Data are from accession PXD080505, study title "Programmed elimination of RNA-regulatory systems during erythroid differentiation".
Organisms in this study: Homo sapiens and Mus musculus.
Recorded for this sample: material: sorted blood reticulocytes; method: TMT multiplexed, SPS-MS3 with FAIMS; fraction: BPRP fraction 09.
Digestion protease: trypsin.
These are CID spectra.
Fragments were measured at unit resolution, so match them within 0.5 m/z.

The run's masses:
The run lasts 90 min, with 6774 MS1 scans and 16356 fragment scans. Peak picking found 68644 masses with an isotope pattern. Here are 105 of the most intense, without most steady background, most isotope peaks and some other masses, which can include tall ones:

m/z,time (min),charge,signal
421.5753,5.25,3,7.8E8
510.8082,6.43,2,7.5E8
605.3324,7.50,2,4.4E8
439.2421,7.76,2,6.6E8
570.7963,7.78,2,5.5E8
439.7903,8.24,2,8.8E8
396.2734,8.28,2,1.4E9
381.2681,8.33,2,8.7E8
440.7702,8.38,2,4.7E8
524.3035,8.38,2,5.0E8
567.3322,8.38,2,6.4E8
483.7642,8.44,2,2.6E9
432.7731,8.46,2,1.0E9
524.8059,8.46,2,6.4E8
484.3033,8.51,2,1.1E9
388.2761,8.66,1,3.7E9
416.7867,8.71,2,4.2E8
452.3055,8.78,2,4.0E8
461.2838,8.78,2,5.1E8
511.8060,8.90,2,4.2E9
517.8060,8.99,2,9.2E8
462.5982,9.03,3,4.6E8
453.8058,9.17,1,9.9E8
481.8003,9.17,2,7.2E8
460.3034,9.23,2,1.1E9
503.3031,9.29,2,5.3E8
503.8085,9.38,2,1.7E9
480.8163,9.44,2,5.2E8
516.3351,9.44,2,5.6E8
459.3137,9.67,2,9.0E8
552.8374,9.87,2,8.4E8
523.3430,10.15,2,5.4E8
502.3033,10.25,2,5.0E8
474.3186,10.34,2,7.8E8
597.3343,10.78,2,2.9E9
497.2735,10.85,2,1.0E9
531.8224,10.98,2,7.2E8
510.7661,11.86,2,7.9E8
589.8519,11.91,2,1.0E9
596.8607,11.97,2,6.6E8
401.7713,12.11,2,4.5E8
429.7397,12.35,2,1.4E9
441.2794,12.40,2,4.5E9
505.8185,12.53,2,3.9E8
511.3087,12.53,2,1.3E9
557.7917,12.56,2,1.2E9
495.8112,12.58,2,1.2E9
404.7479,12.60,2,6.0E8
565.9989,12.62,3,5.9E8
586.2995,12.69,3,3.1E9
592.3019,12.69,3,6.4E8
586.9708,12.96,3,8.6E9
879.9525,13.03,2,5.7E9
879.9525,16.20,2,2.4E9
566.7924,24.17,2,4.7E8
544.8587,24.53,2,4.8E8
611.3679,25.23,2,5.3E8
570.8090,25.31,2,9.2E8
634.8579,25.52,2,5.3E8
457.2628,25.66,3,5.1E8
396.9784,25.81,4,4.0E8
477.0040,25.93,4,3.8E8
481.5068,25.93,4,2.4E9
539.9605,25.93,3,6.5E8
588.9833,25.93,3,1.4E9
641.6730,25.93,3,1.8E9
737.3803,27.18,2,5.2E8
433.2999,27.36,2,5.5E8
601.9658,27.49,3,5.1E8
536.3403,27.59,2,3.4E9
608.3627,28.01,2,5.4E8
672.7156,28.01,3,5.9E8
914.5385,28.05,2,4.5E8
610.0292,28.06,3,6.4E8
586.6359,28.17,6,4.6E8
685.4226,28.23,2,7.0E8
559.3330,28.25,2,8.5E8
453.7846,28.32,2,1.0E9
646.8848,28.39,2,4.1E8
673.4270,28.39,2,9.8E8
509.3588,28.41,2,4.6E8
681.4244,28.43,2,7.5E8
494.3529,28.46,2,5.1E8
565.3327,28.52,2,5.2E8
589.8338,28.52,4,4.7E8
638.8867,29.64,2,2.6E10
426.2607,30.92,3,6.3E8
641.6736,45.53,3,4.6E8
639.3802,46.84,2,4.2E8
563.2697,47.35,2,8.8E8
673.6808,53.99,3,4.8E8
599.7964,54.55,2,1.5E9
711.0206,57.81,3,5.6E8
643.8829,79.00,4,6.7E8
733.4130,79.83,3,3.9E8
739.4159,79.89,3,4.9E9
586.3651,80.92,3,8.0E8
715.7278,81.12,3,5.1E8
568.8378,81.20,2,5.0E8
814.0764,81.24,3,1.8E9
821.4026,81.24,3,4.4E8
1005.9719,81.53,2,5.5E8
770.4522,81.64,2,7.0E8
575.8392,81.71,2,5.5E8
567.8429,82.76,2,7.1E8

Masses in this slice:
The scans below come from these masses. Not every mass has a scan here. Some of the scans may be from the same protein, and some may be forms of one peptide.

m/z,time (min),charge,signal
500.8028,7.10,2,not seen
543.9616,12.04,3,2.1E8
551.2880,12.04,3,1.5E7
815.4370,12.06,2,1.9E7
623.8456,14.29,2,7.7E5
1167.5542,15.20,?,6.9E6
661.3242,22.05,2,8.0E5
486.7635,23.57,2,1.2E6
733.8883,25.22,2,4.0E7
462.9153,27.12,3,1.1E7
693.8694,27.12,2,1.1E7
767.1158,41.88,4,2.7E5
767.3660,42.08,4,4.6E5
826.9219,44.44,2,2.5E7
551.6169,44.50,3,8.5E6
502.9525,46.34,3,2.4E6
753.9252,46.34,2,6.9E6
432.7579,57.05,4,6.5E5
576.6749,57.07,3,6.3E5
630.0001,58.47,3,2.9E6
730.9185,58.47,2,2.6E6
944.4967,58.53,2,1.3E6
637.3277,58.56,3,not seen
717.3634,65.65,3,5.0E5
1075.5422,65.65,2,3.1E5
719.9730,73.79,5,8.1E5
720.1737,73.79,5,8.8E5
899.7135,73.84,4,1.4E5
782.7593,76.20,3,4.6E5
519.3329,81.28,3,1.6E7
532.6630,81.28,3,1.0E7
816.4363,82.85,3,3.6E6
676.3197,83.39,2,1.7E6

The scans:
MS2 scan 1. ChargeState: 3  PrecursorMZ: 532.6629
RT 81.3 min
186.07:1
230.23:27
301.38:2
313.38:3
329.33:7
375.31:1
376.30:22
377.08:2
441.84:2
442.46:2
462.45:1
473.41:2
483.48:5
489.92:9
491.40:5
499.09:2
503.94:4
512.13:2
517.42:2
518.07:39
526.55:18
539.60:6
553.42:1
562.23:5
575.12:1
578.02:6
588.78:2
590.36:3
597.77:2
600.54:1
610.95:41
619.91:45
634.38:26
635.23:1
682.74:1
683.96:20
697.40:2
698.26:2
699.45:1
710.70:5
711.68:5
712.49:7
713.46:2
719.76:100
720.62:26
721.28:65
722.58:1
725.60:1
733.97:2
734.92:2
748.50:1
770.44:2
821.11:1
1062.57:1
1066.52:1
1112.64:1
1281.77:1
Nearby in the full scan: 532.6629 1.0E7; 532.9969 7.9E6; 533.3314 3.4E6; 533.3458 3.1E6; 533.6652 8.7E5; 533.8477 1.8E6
Hits: no confident match

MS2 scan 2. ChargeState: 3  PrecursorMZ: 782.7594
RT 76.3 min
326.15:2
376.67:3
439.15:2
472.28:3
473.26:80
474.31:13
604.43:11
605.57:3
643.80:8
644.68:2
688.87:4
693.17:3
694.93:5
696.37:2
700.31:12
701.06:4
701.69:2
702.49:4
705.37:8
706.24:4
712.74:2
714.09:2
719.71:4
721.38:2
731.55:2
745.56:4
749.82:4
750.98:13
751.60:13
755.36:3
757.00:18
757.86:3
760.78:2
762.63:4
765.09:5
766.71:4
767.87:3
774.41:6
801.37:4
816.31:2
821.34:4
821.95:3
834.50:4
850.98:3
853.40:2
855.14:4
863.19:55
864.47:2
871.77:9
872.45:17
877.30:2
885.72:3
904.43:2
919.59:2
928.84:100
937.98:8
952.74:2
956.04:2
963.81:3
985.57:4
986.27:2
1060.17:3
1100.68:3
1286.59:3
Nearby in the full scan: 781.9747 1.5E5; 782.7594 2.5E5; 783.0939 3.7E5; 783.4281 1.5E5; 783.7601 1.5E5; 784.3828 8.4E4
Hits:
1. [TMT6plex]-ESQQVALDGELLETMPK[TMT6plex]	99%
Peaks accounted for:
473.26 y2
474.31 y2 M+1
604.43 y3
605.57 y3 M+1
643.80 b10^2
700.31 b11^2
702.49 b4
705.37 y4
706.24 y4 M+1
757.00 b12^2
801.37 b5
834.50 y5
863.19 b14-H2O^2
871.77 b14^2
872.45 b6
928.84 b15-H2O^2
985.57 b7
1100.68 b8
1286.59 b10

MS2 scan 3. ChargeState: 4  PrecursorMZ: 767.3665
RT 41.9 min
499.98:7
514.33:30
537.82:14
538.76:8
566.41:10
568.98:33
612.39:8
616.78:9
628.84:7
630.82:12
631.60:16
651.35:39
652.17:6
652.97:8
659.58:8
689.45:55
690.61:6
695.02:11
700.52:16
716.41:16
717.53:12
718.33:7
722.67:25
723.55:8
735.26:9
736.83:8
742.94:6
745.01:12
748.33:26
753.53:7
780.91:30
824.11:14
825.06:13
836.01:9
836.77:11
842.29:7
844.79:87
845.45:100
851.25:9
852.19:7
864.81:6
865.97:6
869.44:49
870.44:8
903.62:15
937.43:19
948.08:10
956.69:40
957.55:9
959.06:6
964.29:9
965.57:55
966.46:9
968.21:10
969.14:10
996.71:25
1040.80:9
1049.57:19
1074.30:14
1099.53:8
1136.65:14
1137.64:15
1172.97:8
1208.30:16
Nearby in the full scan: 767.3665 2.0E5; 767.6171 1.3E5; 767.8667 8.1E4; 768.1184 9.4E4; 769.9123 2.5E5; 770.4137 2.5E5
Hits:
1. [TMT6plex]-SC[Carbamidomethyl]SMELHGEGNQEPGSPAVFAHPLER as its M+1 isotope	98%
Peaks accounted for:
514.33 y4
537.82 b7^2
566.41 b8^2
568.98 y10^2
612.39 y11^2
630.82 b9^2
651.35 y5
652.17 y5 M+1
689.45 y13^2
716.41 b11^2
836.01 b13-H2O^2
844.79 b13^2
865.97 y16-H2O^2
869.44 y7
870.44 y7 M+1
903.62 y17^2
937.43 b6
965.57 b16^2
968.21 y18^2
996.71 y19^2
1049.57 b18^2
1136.65 y10
1208.30 b21^2

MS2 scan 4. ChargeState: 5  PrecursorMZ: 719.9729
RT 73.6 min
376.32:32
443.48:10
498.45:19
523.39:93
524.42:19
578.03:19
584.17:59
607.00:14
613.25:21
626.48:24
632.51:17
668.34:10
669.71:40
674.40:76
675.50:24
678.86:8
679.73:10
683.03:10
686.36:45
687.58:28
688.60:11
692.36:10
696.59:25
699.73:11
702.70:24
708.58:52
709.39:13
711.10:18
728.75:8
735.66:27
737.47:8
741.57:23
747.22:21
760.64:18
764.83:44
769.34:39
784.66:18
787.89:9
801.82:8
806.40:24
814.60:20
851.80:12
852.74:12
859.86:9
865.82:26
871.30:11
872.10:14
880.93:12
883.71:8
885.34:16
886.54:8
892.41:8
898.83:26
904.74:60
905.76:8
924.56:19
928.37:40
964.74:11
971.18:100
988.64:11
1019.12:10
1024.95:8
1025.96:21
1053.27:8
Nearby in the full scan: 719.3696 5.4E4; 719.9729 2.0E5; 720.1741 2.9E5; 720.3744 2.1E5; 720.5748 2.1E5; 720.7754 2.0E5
Hits:
1. [TMT6plex]-RPASHQTFPLQQESGQTVEC[Carbamidomethyl]TVAQYFK[TMT6plex]	99%
Peaks accounted for:
376.32 y1
443.48 y5^2
523.39 y2
524.42 y2 M+1
578.03 b8^2
584.17 b13^3
683.03 b10^2
686.36 y3
708.58 b17^3
747.22 b11^2
814.60 y4
885.34 y5
886.54 y5 M+1
904.74 b22^3
928.37 b23^3
971.18 b24^3
988.64 y15^2

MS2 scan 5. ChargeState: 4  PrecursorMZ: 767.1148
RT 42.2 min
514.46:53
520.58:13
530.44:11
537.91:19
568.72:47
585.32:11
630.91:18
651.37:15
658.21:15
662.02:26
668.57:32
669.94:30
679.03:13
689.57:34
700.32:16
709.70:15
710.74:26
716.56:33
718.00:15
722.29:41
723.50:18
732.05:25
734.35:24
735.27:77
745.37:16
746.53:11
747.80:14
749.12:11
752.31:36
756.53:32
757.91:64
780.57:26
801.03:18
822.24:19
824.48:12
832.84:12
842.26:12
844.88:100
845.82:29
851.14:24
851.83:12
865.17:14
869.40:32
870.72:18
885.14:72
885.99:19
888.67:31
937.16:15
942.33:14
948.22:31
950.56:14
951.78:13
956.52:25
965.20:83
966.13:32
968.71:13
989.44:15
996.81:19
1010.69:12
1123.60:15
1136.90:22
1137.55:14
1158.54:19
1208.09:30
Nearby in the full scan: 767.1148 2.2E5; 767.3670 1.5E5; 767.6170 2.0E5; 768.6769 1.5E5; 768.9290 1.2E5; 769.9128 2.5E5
Hits:
1. [TMT6plex]-SC[Carbamidomethyl]SMELHGEGNQEPGSPAVFAHPLER	99%
Peaks accounted for:
514.46 y4
537.91 b7^2
568.72 y10^2
630.91 b9^2
651.37 y5
689.57 y13^2
716.56 b11^2
722.29 y6
780.57 b12^2
824.48 b5
844.88 b13^2
869.40 y7
956.52 b16-H2O^2
965.20 b16^2
996.81 y19^2
1208.09 b21^2

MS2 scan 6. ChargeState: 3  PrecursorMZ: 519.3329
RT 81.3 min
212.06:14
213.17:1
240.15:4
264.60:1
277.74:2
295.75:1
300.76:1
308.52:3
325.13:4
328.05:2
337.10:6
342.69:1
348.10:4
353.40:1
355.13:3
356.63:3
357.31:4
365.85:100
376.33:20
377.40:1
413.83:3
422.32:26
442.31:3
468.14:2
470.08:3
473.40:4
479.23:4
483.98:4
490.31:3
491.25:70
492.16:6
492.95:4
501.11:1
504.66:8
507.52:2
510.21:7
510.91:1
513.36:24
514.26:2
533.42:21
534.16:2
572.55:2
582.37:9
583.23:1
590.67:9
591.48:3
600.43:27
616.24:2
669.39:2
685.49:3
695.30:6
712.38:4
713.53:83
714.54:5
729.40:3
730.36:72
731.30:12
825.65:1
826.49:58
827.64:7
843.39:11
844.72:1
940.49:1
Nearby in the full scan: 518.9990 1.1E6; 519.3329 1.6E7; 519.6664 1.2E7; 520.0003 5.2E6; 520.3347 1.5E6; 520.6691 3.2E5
Hits:
1. [TMT6plex]-VIGTLLGT[Dehydrated]VDK[TMT6plex]	90%
Peaks accounted for:
365.85 y5^2
376.33 y1
377.40 y1 M+1
422.32 y6^2
483.98 b8^2
491.25 y2
492.16 y2 M+1
513.36 prec-H2O^3
533.42 b9^2
590.67 b10^2 or y3
600.43 b4
713.53 b5
714.54 b5 M+1
730.36 y5
731.30 y5 M+1
826.49 b6
827.64 b6 M+1
843.39 y6

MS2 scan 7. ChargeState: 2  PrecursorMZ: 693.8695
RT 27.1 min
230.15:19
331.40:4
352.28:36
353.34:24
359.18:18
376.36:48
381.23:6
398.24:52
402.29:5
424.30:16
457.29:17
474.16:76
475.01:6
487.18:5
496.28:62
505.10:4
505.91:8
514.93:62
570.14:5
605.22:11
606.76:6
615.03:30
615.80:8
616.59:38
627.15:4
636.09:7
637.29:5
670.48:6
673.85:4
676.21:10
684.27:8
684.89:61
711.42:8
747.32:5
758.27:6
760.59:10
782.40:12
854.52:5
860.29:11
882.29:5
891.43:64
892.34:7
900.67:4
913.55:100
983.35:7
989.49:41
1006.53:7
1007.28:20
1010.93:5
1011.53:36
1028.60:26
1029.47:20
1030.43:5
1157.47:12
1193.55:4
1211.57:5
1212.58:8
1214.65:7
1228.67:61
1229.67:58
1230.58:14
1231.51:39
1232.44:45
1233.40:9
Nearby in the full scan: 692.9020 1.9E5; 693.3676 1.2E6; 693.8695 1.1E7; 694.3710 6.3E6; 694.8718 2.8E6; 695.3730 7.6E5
Hits:
1. [TMT6plex]-EDMAALEK[TMT6plex] and a sodium ion in place of a proton (+21.982 Da), position not fixed by the fragments	90%
Peaks accounted for:
331.40 a1
359.18 b1
376.36 y1
457.29 y6^2 or b2-NH3
474.16 b2
475.01 b2 M+1
514.93 y7^2
605.22 b3
684.89 prec-H2O^2
711.42 y4
747.32 b5
782.40 y5
913.55 y6
1011.53 b7
1028.60 y7
1029.47 y7 M+1

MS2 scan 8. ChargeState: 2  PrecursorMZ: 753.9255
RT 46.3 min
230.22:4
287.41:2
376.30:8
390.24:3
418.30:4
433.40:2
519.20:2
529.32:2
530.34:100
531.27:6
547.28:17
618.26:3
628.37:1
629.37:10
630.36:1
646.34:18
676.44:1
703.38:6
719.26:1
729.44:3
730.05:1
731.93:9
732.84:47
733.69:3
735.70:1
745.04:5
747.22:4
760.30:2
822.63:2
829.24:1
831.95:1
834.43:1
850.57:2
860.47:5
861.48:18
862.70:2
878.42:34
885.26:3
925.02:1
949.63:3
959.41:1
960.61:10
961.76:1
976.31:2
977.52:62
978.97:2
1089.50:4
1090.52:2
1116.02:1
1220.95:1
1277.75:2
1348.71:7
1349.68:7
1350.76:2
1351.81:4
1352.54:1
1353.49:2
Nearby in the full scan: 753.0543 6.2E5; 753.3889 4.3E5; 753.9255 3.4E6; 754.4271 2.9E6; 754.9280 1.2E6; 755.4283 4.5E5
Hits:
1. [TMT6plex]-GMEVTMVPGK[TMT6plex]	99%
Peaks accounted for:
376.30 y1
390.24 a2
418.30 b2
433.40 y2
530.34 y3
531.27 y3 M+1
547.28 b3
618.26 a4
628.37 b4-H2O
629.37 y4
630.36 y4 M+1
646.34 b4
729.44 b5-H2O
745.04 prec-H2O^2
860.47 b6-H2O
861.48 y6
878.42 b6
960.61 y7
961.76 y7 M+1
977.52 b7
1089.50 y8
1090.52 y8 M+1

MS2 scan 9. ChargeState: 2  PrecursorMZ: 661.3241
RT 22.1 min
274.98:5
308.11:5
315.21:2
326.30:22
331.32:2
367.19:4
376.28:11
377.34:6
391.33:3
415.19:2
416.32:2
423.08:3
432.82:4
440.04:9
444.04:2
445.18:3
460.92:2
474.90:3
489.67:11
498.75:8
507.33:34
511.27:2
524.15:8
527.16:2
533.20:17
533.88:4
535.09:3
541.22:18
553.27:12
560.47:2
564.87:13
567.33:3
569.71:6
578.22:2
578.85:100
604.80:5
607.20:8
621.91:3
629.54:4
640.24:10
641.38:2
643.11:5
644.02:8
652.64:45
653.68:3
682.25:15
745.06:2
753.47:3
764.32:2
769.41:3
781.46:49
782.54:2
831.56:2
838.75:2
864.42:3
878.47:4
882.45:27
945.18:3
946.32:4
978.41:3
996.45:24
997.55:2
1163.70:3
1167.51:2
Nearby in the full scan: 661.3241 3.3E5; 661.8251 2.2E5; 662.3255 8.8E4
Hits:
1. [TMT6plex]-HSVEVTNC[Carbamidomethyl]F	99%
Peaks accounted for:
308.11 y2-H2O
367.19 b1
423.08 y3-NH3
440.04 y3
524.15 y4-NH3
541.22 y4
553.27 b3
578.85 b8^2
640.24 y5
641.38 y5 M+1
652.64 prec-H2O^2
682.25 b4
753.47 a5
769.41 y6
781.46 b5
782.54 b5 M+1
864.42 b6-H2O
882.45 b6
978.41 b7-H2O
996.45 b7
997.55 b7 M+1

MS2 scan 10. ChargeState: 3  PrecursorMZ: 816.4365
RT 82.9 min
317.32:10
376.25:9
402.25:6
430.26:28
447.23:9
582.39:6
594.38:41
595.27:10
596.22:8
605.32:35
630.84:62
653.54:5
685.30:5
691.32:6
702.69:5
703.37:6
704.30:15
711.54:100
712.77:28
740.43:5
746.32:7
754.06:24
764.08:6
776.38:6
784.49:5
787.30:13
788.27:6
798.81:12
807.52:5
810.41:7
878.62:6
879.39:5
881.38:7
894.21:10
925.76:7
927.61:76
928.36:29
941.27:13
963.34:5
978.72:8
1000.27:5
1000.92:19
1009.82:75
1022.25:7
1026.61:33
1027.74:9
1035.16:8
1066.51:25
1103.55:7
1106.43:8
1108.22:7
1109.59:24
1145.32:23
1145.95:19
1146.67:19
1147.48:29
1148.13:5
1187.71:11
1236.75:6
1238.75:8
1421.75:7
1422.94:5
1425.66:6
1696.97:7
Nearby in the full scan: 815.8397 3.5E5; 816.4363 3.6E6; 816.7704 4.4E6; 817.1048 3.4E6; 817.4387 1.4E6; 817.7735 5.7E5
Hits:
1. [TMT6plex]-SLPASLVEPDFVMTDFAK[TMT6plex], carrying a sodium ion in place of a proton (+21.982 Da) at an undetermined site	90%
Peaks accounted for:
317.32 b1
376.25 y1
402.25 a2
430.26 b2
447.23 y2
594.38 y3
595.27 y3 M+1
630.84 b10^2
685.30 b5
691.32 y4-H2O
704.30 b11^2
711.54 y10^2
754.06 b12^2
925.76 y14^2
927.61 b15^2
941.27 y6
1009.82 y16^2
1026.61 b8
1027.74 b8 M+1
1066.51 y17^2
1187.71 y8
1421.75 y10
1422.94 y10 M+1

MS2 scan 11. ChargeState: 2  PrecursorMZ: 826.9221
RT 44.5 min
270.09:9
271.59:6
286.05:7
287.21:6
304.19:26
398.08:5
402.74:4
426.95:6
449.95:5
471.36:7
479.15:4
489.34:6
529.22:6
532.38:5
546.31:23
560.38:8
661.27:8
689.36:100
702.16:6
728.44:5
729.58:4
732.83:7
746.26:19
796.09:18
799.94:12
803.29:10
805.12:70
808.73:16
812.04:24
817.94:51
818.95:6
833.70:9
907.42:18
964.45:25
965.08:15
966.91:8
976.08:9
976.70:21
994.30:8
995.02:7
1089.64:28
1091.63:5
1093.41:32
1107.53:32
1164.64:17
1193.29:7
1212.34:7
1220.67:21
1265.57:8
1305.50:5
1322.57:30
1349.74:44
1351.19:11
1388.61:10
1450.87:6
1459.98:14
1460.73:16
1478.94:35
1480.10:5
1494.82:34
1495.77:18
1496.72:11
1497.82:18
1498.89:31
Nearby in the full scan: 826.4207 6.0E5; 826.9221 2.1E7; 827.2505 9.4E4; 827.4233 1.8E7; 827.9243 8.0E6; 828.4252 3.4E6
Hits:
1. [TMT6plex]-TGTAEMSSILEER	99%
Peaks accounted for:
304.19 y2
471.36 b3-H2O
489.34 b3
529.22 y4-NH3
532.38 a4
546.31 y4
560.38 b4
689.36 b5
728.44 y6-H2O
746.26 y6
817.94 prec-H2O^2
907.42 b7
964.45 y8
1089.64 b9-H2O
1093.41 y9
1107.53 b9
1164.64 y10
1220.67 b10
1265.57 y11
1322.57 y12
1349.74 b11
1460.73 b12-H2O

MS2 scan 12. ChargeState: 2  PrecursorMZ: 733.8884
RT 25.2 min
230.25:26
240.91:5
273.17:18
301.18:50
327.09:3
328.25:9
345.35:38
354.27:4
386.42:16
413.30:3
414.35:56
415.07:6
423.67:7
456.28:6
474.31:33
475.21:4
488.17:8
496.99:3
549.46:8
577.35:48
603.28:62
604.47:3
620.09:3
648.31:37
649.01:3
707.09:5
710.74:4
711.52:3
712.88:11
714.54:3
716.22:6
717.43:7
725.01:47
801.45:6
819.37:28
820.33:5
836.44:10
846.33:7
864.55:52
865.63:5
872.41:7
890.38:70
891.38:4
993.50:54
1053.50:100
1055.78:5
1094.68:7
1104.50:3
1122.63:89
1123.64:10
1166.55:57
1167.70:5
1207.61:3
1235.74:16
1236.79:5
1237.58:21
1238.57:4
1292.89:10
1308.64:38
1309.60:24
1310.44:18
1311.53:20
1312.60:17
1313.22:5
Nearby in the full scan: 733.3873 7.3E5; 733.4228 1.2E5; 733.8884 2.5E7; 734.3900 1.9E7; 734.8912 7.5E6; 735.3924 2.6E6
Hits:
1. [TMT6plex]-ALYASEEEIGR	99%
Peaks accounted for:
273.17 a1
301.18 b1
328.25 y3-NH3
345.35 y3
386.42 a2
414.35 b2
456.28 y4-H2O
474.31 y4
475.21 y4 M+1
549.46 a3
577.35 b3
603.28 y5
604.47 y5 M+1
648.31 b4
717.43 b5-H2O
725.01 prec-H2O^2
801.45 y7-H2O
819.37 y7
820.33 y7 M+1
836.44 a6
864.55 b6
865.63 b6 M+1
872.41 y8-H2O
890.38 y8
891.38 y8 M+1
993.50 b7
1053.50 y9
1104.50 b8-H2O
1122.63 b8
1123.64 b8 M+1
1166.55 y10
1167.70 y10 M+1
1207.61 a9
1235.74 b9
1236.79 b9 M+1

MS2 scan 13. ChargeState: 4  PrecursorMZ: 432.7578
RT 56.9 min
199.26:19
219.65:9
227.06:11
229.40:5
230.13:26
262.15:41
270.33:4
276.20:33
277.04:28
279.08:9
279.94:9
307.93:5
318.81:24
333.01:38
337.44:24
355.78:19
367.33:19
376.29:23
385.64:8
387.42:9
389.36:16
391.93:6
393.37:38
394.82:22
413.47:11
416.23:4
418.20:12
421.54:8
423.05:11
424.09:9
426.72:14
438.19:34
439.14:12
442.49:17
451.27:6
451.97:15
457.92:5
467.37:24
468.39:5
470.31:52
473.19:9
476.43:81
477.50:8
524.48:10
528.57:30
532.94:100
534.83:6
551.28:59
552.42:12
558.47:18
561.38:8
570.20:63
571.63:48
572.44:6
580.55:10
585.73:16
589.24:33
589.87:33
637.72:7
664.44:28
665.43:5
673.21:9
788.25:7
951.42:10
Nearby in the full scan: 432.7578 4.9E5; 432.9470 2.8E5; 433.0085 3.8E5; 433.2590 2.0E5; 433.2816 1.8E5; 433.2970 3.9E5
Hits:
1. [TMT6plex]-HALIIYDDLS[Dehydrated]K[TMT6plex]	85%
2. something else	15%
Peaks accounted for:
219.65 b2^2
276.20 b3^2
279.94 y3^2
333.01 b4^2
337.44 y4^2
367.33 b1
376.29 y1
385.64 y5-H2O^2
389.36 b5^2
394.82 y5^2
438.19 b2
439.14 b2 M+1
476.43 y6^2
528.57 b7^2
532.94 y7^2
551.28 b3
552.42 b3 M+1
558.47 y3
585.73 b8^2
589.24 y8^2
664.44 b4
665.43 b4 M+1
788.25 y5
951.42 y6

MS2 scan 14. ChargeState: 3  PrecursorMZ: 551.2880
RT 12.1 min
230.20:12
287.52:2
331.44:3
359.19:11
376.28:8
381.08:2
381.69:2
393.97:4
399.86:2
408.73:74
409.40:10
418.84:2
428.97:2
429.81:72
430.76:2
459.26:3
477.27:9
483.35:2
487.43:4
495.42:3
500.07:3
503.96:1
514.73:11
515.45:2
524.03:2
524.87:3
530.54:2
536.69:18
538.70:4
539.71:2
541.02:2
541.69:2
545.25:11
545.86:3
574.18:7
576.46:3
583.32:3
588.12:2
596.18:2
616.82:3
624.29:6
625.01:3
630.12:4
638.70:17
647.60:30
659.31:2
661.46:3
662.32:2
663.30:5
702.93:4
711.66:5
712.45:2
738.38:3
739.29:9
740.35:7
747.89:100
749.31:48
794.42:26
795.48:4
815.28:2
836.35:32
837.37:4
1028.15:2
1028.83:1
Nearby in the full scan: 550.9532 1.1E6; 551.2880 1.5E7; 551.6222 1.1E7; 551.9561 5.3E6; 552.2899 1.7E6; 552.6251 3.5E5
Hits:
1. [TMT6plex]-EQHPDMSVTK[TMT6plex], carrying a sodium ion in place of a proton (+21.982 Da) at an undetermined site	90%
Peaks accounted for:
359.19 b1
376.28 y1
429.81 b5^2
477.27 y2
495.42 b6^2
514.73 y7^2
538.70 b7^2
545.25 prec-H2O^3
576.46 y3
583.32 y8^2
624.29 b3
647.60 y9^2
663.30 y4
794.42 y5
795.48 y5 M+1

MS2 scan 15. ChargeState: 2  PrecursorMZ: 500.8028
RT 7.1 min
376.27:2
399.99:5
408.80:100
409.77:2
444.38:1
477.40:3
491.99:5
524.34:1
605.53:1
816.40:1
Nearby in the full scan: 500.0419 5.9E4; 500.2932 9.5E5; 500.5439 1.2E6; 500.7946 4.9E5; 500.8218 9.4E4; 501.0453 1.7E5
Hits:
1. LAPNQTK[TMT6plex]	99%
Peaks accounted for:
376.27 y1
399.99 y5-H2O^2
408.80 y5^2
477.40 y2
491.99 prec-H2O^2
524.34 b5
605.53 y3

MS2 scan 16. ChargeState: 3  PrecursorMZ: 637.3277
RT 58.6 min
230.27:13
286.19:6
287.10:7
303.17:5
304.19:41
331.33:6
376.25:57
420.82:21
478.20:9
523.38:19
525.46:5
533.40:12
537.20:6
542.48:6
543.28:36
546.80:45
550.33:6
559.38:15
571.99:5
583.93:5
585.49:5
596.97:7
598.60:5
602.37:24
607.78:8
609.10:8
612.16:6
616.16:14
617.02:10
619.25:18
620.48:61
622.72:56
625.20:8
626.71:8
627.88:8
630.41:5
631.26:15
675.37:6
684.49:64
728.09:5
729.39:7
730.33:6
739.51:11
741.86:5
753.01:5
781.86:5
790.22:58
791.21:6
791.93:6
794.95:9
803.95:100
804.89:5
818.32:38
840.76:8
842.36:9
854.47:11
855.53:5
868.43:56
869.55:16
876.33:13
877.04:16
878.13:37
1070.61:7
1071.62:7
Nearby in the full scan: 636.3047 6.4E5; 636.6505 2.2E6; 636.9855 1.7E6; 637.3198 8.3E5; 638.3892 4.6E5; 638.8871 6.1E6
Hits:
1. [TMT6plex]-TPDSVIIDSLGQEER with a sodium ion in place of a proton (+21.982 Da); the site is not settled	90%
Peaks accounted for:
286.19 y2-H2O
287.10 y2-NH3
303.17 a1
304.19 y2
331.33 b1
420.82 y7^2
478.20 y8^2 or b7^2
543.28 b3
602.37 a4
630.41 b4
684.49 y12^2
729.39 b5
741.86 y13^2
790.22 y14^2
794.95 b13-H2O^2
803.95 b13^2
842.36 b6
868.43 b14^2
1070.61 b8

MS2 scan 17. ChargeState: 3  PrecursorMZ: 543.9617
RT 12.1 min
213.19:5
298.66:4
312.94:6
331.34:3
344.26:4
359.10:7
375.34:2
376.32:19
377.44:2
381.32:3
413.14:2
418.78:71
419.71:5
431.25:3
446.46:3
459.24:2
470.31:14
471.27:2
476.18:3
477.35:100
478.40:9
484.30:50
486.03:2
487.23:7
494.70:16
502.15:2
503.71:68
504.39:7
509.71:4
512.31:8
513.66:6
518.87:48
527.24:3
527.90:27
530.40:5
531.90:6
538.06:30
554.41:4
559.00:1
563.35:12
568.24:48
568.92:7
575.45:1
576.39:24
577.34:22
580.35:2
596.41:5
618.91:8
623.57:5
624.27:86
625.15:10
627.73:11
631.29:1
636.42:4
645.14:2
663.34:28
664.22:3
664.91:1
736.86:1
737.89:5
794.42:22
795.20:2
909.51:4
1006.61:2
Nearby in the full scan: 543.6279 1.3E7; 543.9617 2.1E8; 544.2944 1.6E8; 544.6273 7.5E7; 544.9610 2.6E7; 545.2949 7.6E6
Against scan 14, the neutral mass is about 21.98 Da lighter. Shared peaks include scan 14's b1, b3, y1, y2, y3, y4 and y5. Moved by the same mass, divided by the ion's charge: scan 14's b5^2 to 418.78, b6^2 to 484.30, b7^2 to 527.90, y7^2 to 503.71, y9^2 to 636.42.
Hits:
1. [TMT6plex]-EQHPDMSVTK[TMT6plex]	99%
Peaks accounted for:
359.10 b1
376.32 y1
377.44 y1 M+1
418.78 b5^2
470.31 b2-NH3
471.27 b2-NH3 M+1
477.35 y2
478.40 y2 M+1
484.30 b6^2
487.23 b2
494.70 y7-H2O^2
503.71 y7^2
518.87 b7-H2O^2
527.90 b7^2
538.06 prec-H2O^3
563.35 y8-H2O^2
568.24 b8-H2O^2
576.39 y3
618.91 b9-H2O^2
624.27 b3
625.15 b3 M+1
627.73 b9^2
636.42 y9^2
663.34 y4
664.22 y4 M+1
794.42 y5
909.51 y6
1006.61 y7

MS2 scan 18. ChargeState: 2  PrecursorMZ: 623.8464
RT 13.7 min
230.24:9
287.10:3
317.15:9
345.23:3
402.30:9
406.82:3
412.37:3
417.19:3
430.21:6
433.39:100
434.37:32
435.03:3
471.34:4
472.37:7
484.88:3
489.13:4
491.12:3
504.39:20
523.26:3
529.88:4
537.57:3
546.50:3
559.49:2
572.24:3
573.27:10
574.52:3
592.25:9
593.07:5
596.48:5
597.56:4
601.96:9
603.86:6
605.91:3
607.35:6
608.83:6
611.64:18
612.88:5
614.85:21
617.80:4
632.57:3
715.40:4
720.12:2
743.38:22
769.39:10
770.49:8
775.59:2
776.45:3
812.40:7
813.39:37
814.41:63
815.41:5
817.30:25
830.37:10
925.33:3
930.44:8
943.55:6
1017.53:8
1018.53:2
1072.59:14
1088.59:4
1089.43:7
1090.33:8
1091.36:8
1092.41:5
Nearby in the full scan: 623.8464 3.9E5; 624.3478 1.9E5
Hits:
1. [TMT6plex]-SLPSESLER	99%
Peaks accounted for:
287.10 y2-NH3
317.15 b1
402.30 a2
412.37 b2-H2O
417.19 y3
430.21 b2
504.39 y4
614.85 prec-H2O^2
715.40 a5
743.38 b5
812.40 b6-H2O
817.30 y7
830.37 b6
930.44 y8
943.55 b7
1072.59 b8

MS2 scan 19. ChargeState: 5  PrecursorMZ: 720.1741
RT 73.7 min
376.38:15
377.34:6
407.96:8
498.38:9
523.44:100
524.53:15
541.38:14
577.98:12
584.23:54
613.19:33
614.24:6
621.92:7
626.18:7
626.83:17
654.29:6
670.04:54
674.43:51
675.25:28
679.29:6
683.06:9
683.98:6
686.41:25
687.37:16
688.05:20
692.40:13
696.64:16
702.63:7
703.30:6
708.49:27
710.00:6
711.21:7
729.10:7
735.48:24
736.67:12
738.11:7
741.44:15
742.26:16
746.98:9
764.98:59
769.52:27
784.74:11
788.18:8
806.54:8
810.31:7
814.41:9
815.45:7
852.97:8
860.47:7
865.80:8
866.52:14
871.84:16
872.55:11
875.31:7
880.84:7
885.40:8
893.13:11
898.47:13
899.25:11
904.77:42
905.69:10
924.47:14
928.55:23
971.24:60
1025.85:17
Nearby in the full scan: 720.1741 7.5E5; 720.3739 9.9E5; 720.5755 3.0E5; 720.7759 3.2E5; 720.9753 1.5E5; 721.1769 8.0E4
Hits:
1. [TMT6plex]-RPASHQTFPLQQESGQTVEC[Carbamidomethyl]TVAQYFK[TMT6plex] as its M+1 isotope	98%
Peaks accounted for:
376.38 y1
407.96 y4^2
523.44 y2
524.53 y2 M+1
577.98 b8^2
584.23 b13^3
613.19 b14^3
683.06 b10^2
686.41 y3
688.05 y9^2
746.98 b11^2
784.74 b19^3
788.18 y11^2
814.41 y4
880.84 y13^2
885.40 y5
904.77 b22^3
971.24 b24^3

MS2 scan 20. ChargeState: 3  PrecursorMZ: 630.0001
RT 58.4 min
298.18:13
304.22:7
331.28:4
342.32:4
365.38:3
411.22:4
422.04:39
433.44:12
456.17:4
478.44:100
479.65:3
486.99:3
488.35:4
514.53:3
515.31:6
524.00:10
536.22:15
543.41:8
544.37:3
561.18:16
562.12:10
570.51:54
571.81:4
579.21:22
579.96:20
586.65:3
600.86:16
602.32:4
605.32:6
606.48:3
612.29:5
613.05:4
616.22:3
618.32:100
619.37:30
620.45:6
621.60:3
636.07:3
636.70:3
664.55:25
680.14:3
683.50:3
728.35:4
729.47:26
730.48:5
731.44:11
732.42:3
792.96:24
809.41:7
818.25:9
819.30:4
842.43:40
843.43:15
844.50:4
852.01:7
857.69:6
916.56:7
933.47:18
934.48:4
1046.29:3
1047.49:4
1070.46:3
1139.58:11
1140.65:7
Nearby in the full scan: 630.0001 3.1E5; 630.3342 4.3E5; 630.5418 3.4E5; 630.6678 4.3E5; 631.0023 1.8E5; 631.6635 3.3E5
Compared with scan 16, the neutral mass is about 21.98 Da lighter. The peaks in common include that scan's b1, b3, b5, b6 and y2. Shifted by that mass, divided by the ion's charge: that scan's b13^2 to 792.96, b14^2 to 857.69.
Hits:
1. [TMT6plex]-TPDSVIIDSLGQEER	99%
Peaks accounted for:
304.22 y2
331.28 b1
422.04 b6^2
433.44 y3
478.44 b7^2
524.00 y9^2
536.22 b8^2
543.41 b3
561.18 y4
570.51 b9-H2O^2
579.21 b9^2
618.32 y5
619.37 y5 M+1
636.07 b10^2
664.55 b11^2 or y12-H2O^2
729.47 b5
730.48 b5 M+1
731.44 y6
732.42 y6 M+1
792.96 b13^2
818.25 y7
819.30 y7 M+1
842.43 b6
843.43 b6 M+1
857.69 b14^2
933.47 y8
934.48 y8 M+1
1139.58 b9-H2O
1140.65 b9-H2O M+1

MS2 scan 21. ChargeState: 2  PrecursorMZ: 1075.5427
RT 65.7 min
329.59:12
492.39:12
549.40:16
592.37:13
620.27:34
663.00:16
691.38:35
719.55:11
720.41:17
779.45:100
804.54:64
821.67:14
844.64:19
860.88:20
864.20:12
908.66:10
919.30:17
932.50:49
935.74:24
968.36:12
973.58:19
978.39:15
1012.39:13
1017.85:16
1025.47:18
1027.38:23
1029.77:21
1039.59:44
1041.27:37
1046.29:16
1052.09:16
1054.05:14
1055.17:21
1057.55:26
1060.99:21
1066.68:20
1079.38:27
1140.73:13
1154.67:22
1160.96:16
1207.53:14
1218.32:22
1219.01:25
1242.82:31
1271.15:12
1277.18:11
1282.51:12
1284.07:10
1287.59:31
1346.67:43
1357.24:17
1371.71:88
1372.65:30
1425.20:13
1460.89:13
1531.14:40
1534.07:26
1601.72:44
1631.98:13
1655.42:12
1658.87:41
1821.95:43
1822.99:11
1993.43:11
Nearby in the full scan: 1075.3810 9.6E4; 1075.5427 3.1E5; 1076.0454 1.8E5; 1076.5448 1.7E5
Hits:
1. [TMT6plex]-VYGAAIQFYEPYSQER	99%
Peaks accounted for:
492.39 b2
549.40 b3
592.37 a4
620.27 b4
691.38 b5
779.45 y6
804.54 b6
908.66 y7
932.50 b7
1066.68 prec-H2O^2
1242.82 b9
1346.67 y10
1371.71 b10
1372.65 b10 M+1
1531.14 y12
1601.72 y13
1631.98 b12
1658.87 y14
1821.95 y15
1822.99 y15 M+1

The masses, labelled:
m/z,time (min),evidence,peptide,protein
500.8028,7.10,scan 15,LAPNQTK[TMT6plex],Epb41
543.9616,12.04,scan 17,[TMT6plex]-EQHPDMSVTK[TMT6plex],Epb41 (or a close relative)
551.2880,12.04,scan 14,"[TMT6plex]-EQHPDMSVTK[TMT6plex], carrying a sodium ion in place of a proton (+21.982 Da) at an undetermined site",Epb41 (or a close relative)
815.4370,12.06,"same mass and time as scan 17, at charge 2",[TMT6plex]-EQHPDMSVTK[TMT6plex],Epb41 (or a close relative)
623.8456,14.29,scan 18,[TMT6plex]-SLPSESLER,Dennd4c
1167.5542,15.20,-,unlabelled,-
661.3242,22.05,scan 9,[TMT6plex]-HSVEVTNC[Carbamidomethyl]F,Eif3f
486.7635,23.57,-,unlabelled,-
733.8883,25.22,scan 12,[TMT6plex]-ALYASEEEIGR,Urod
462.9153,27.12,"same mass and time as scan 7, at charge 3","[TMT6plex]-EDMAALEK[TMT6plex], carrying a sodium ion in place of a proton (+21.982 Da) at an undetermined site",Tuba1b (or a close relative)
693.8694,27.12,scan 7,"[TMT6plex]-EDMAALEK[TMT6plex] and a sodium ion in place of a proton (+21.982 Da), position not fixed by the fragments",Tuba1b (or a close relative)
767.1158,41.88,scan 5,[TMT6plex]-SC[Carbamidomethyl]SMELHGEGNQEPGSPAVFAHPLER,Dennd4c
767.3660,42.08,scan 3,[TMT6plex]-SC[Carbamidomethyl]SMELHGEGNQEPGSPAVFAHPLER as its M+1 isotope,Dennd4c
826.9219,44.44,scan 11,[TMT6plex]-TGTAEMSSILEER,Atp5f1a
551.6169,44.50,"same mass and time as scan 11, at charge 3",[TMT6plex]-TGTAEMSSILEER,Atp5f1a
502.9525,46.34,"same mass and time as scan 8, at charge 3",[TMT6plex]-GMEVTMVPGK[TMT6plex],Urod
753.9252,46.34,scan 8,[TMT6plex]-GMEVTMVPGK[TMT6plex],Urod
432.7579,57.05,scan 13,[TMT6plex]-HALIIYDDLS[Dehydrated]K[TMT6plex],Atp5f1a
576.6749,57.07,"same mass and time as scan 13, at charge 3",[TMT6plex]-HALIIYDDLS[Dehydrated]K[TMT6plex],Atp5f1a
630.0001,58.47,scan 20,[TMT6plex]-TPDSVIIDSLGQEER,Atp8a1
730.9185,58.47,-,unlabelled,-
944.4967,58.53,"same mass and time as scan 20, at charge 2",[TMT6plex]-TPDSVIIDSLGQEER,Atp8a1
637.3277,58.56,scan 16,[TMT6plex]-TPDSVIIDSLGQEER with a sodium ion in place of a proton (+21.982 Da) (unlocalised),Atp8a1
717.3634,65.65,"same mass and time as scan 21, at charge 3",[TMT6plex]-VYGAAIQFYEPYSQER,Dennd4c
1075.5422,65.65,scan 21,[TMT6plex]-VYGAAIQFYEPYSQER,Dennd4c
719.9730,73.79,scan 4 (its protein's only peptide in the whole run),[TMT6plex]-RPASHQTFPLQQESGQTVEC[Carbamidomethyl]TVAQYFK[TMT6plex],Ago2 (rests on one peptide)
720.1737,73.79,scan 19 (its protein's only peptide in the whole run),[TMT6plex]-RPASHQTFPLQQESGQTVEC[Carbamidomethyl]TVAQYFK[TMT6plex] as its M+1 isotope,Ago2 (rests on one peptide)
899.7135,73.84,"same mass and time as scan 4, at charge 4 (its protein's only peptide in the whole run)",[TMT6plex]-RPASHQTFPLQQESGQTVEC[Carbamidomethyl]TVAQYFK[TMT6plex],Ago2 (rests on one peptide)
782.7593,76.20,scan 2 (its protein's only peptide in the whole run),[TMT6plex]-ESQQVALDGELLETMPK[TMT6plex],Epg5 (rests on one peptide)
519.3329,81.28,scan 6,[TMT6plex]-VIGTLLGT[Dehydrated]VDK[TMT6plex],Eif3f
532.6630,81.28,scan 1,unlabelled,-
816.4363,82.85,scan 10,[TMT6plex]-SLPASLVEPDFVMTDFAK[TMT6plex] + a sodium ion in place of a proton (+21.982 Da) (site open),Uba1
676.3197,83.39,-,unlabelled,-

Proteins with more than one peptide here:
- Scans 3, 5, 18 and 21: 3 peptides of DENN domain-containing protein 4C (Dennd4c, A6H8H2). These scans cover residues 267-282, 1246-1271 and 1874-1882 of its 1906 residues.
- Scans 6 and 9: 2 peptides of Eukaryotic translation initiation factor 3 subunit F (Eif3f, Q9DCH4). These scans cover residues 120-139 of its 361 residues.
- Scans 8 and 12: 2 peptides of Uroporphyrinogen decarboxylase (Urod, P70697). These scans cover residues 95-104 and 309-319 of its 367 residues.
- Scans 11 and 13: 2 peptides of ATP synthase F(1) complex subunit alpha, mitochondrial (Atp5f1a, Q03265). These scans cover residues 46-58 and 306-316 of its 553 residues.
- Scans 14, 15 and 17: 2 peptides of Protein 4.1 (Epb41, P48193). These scans cover residues 356-362 and 837-846 of its 858 residues. 1 of the peptides could also come from a close relative.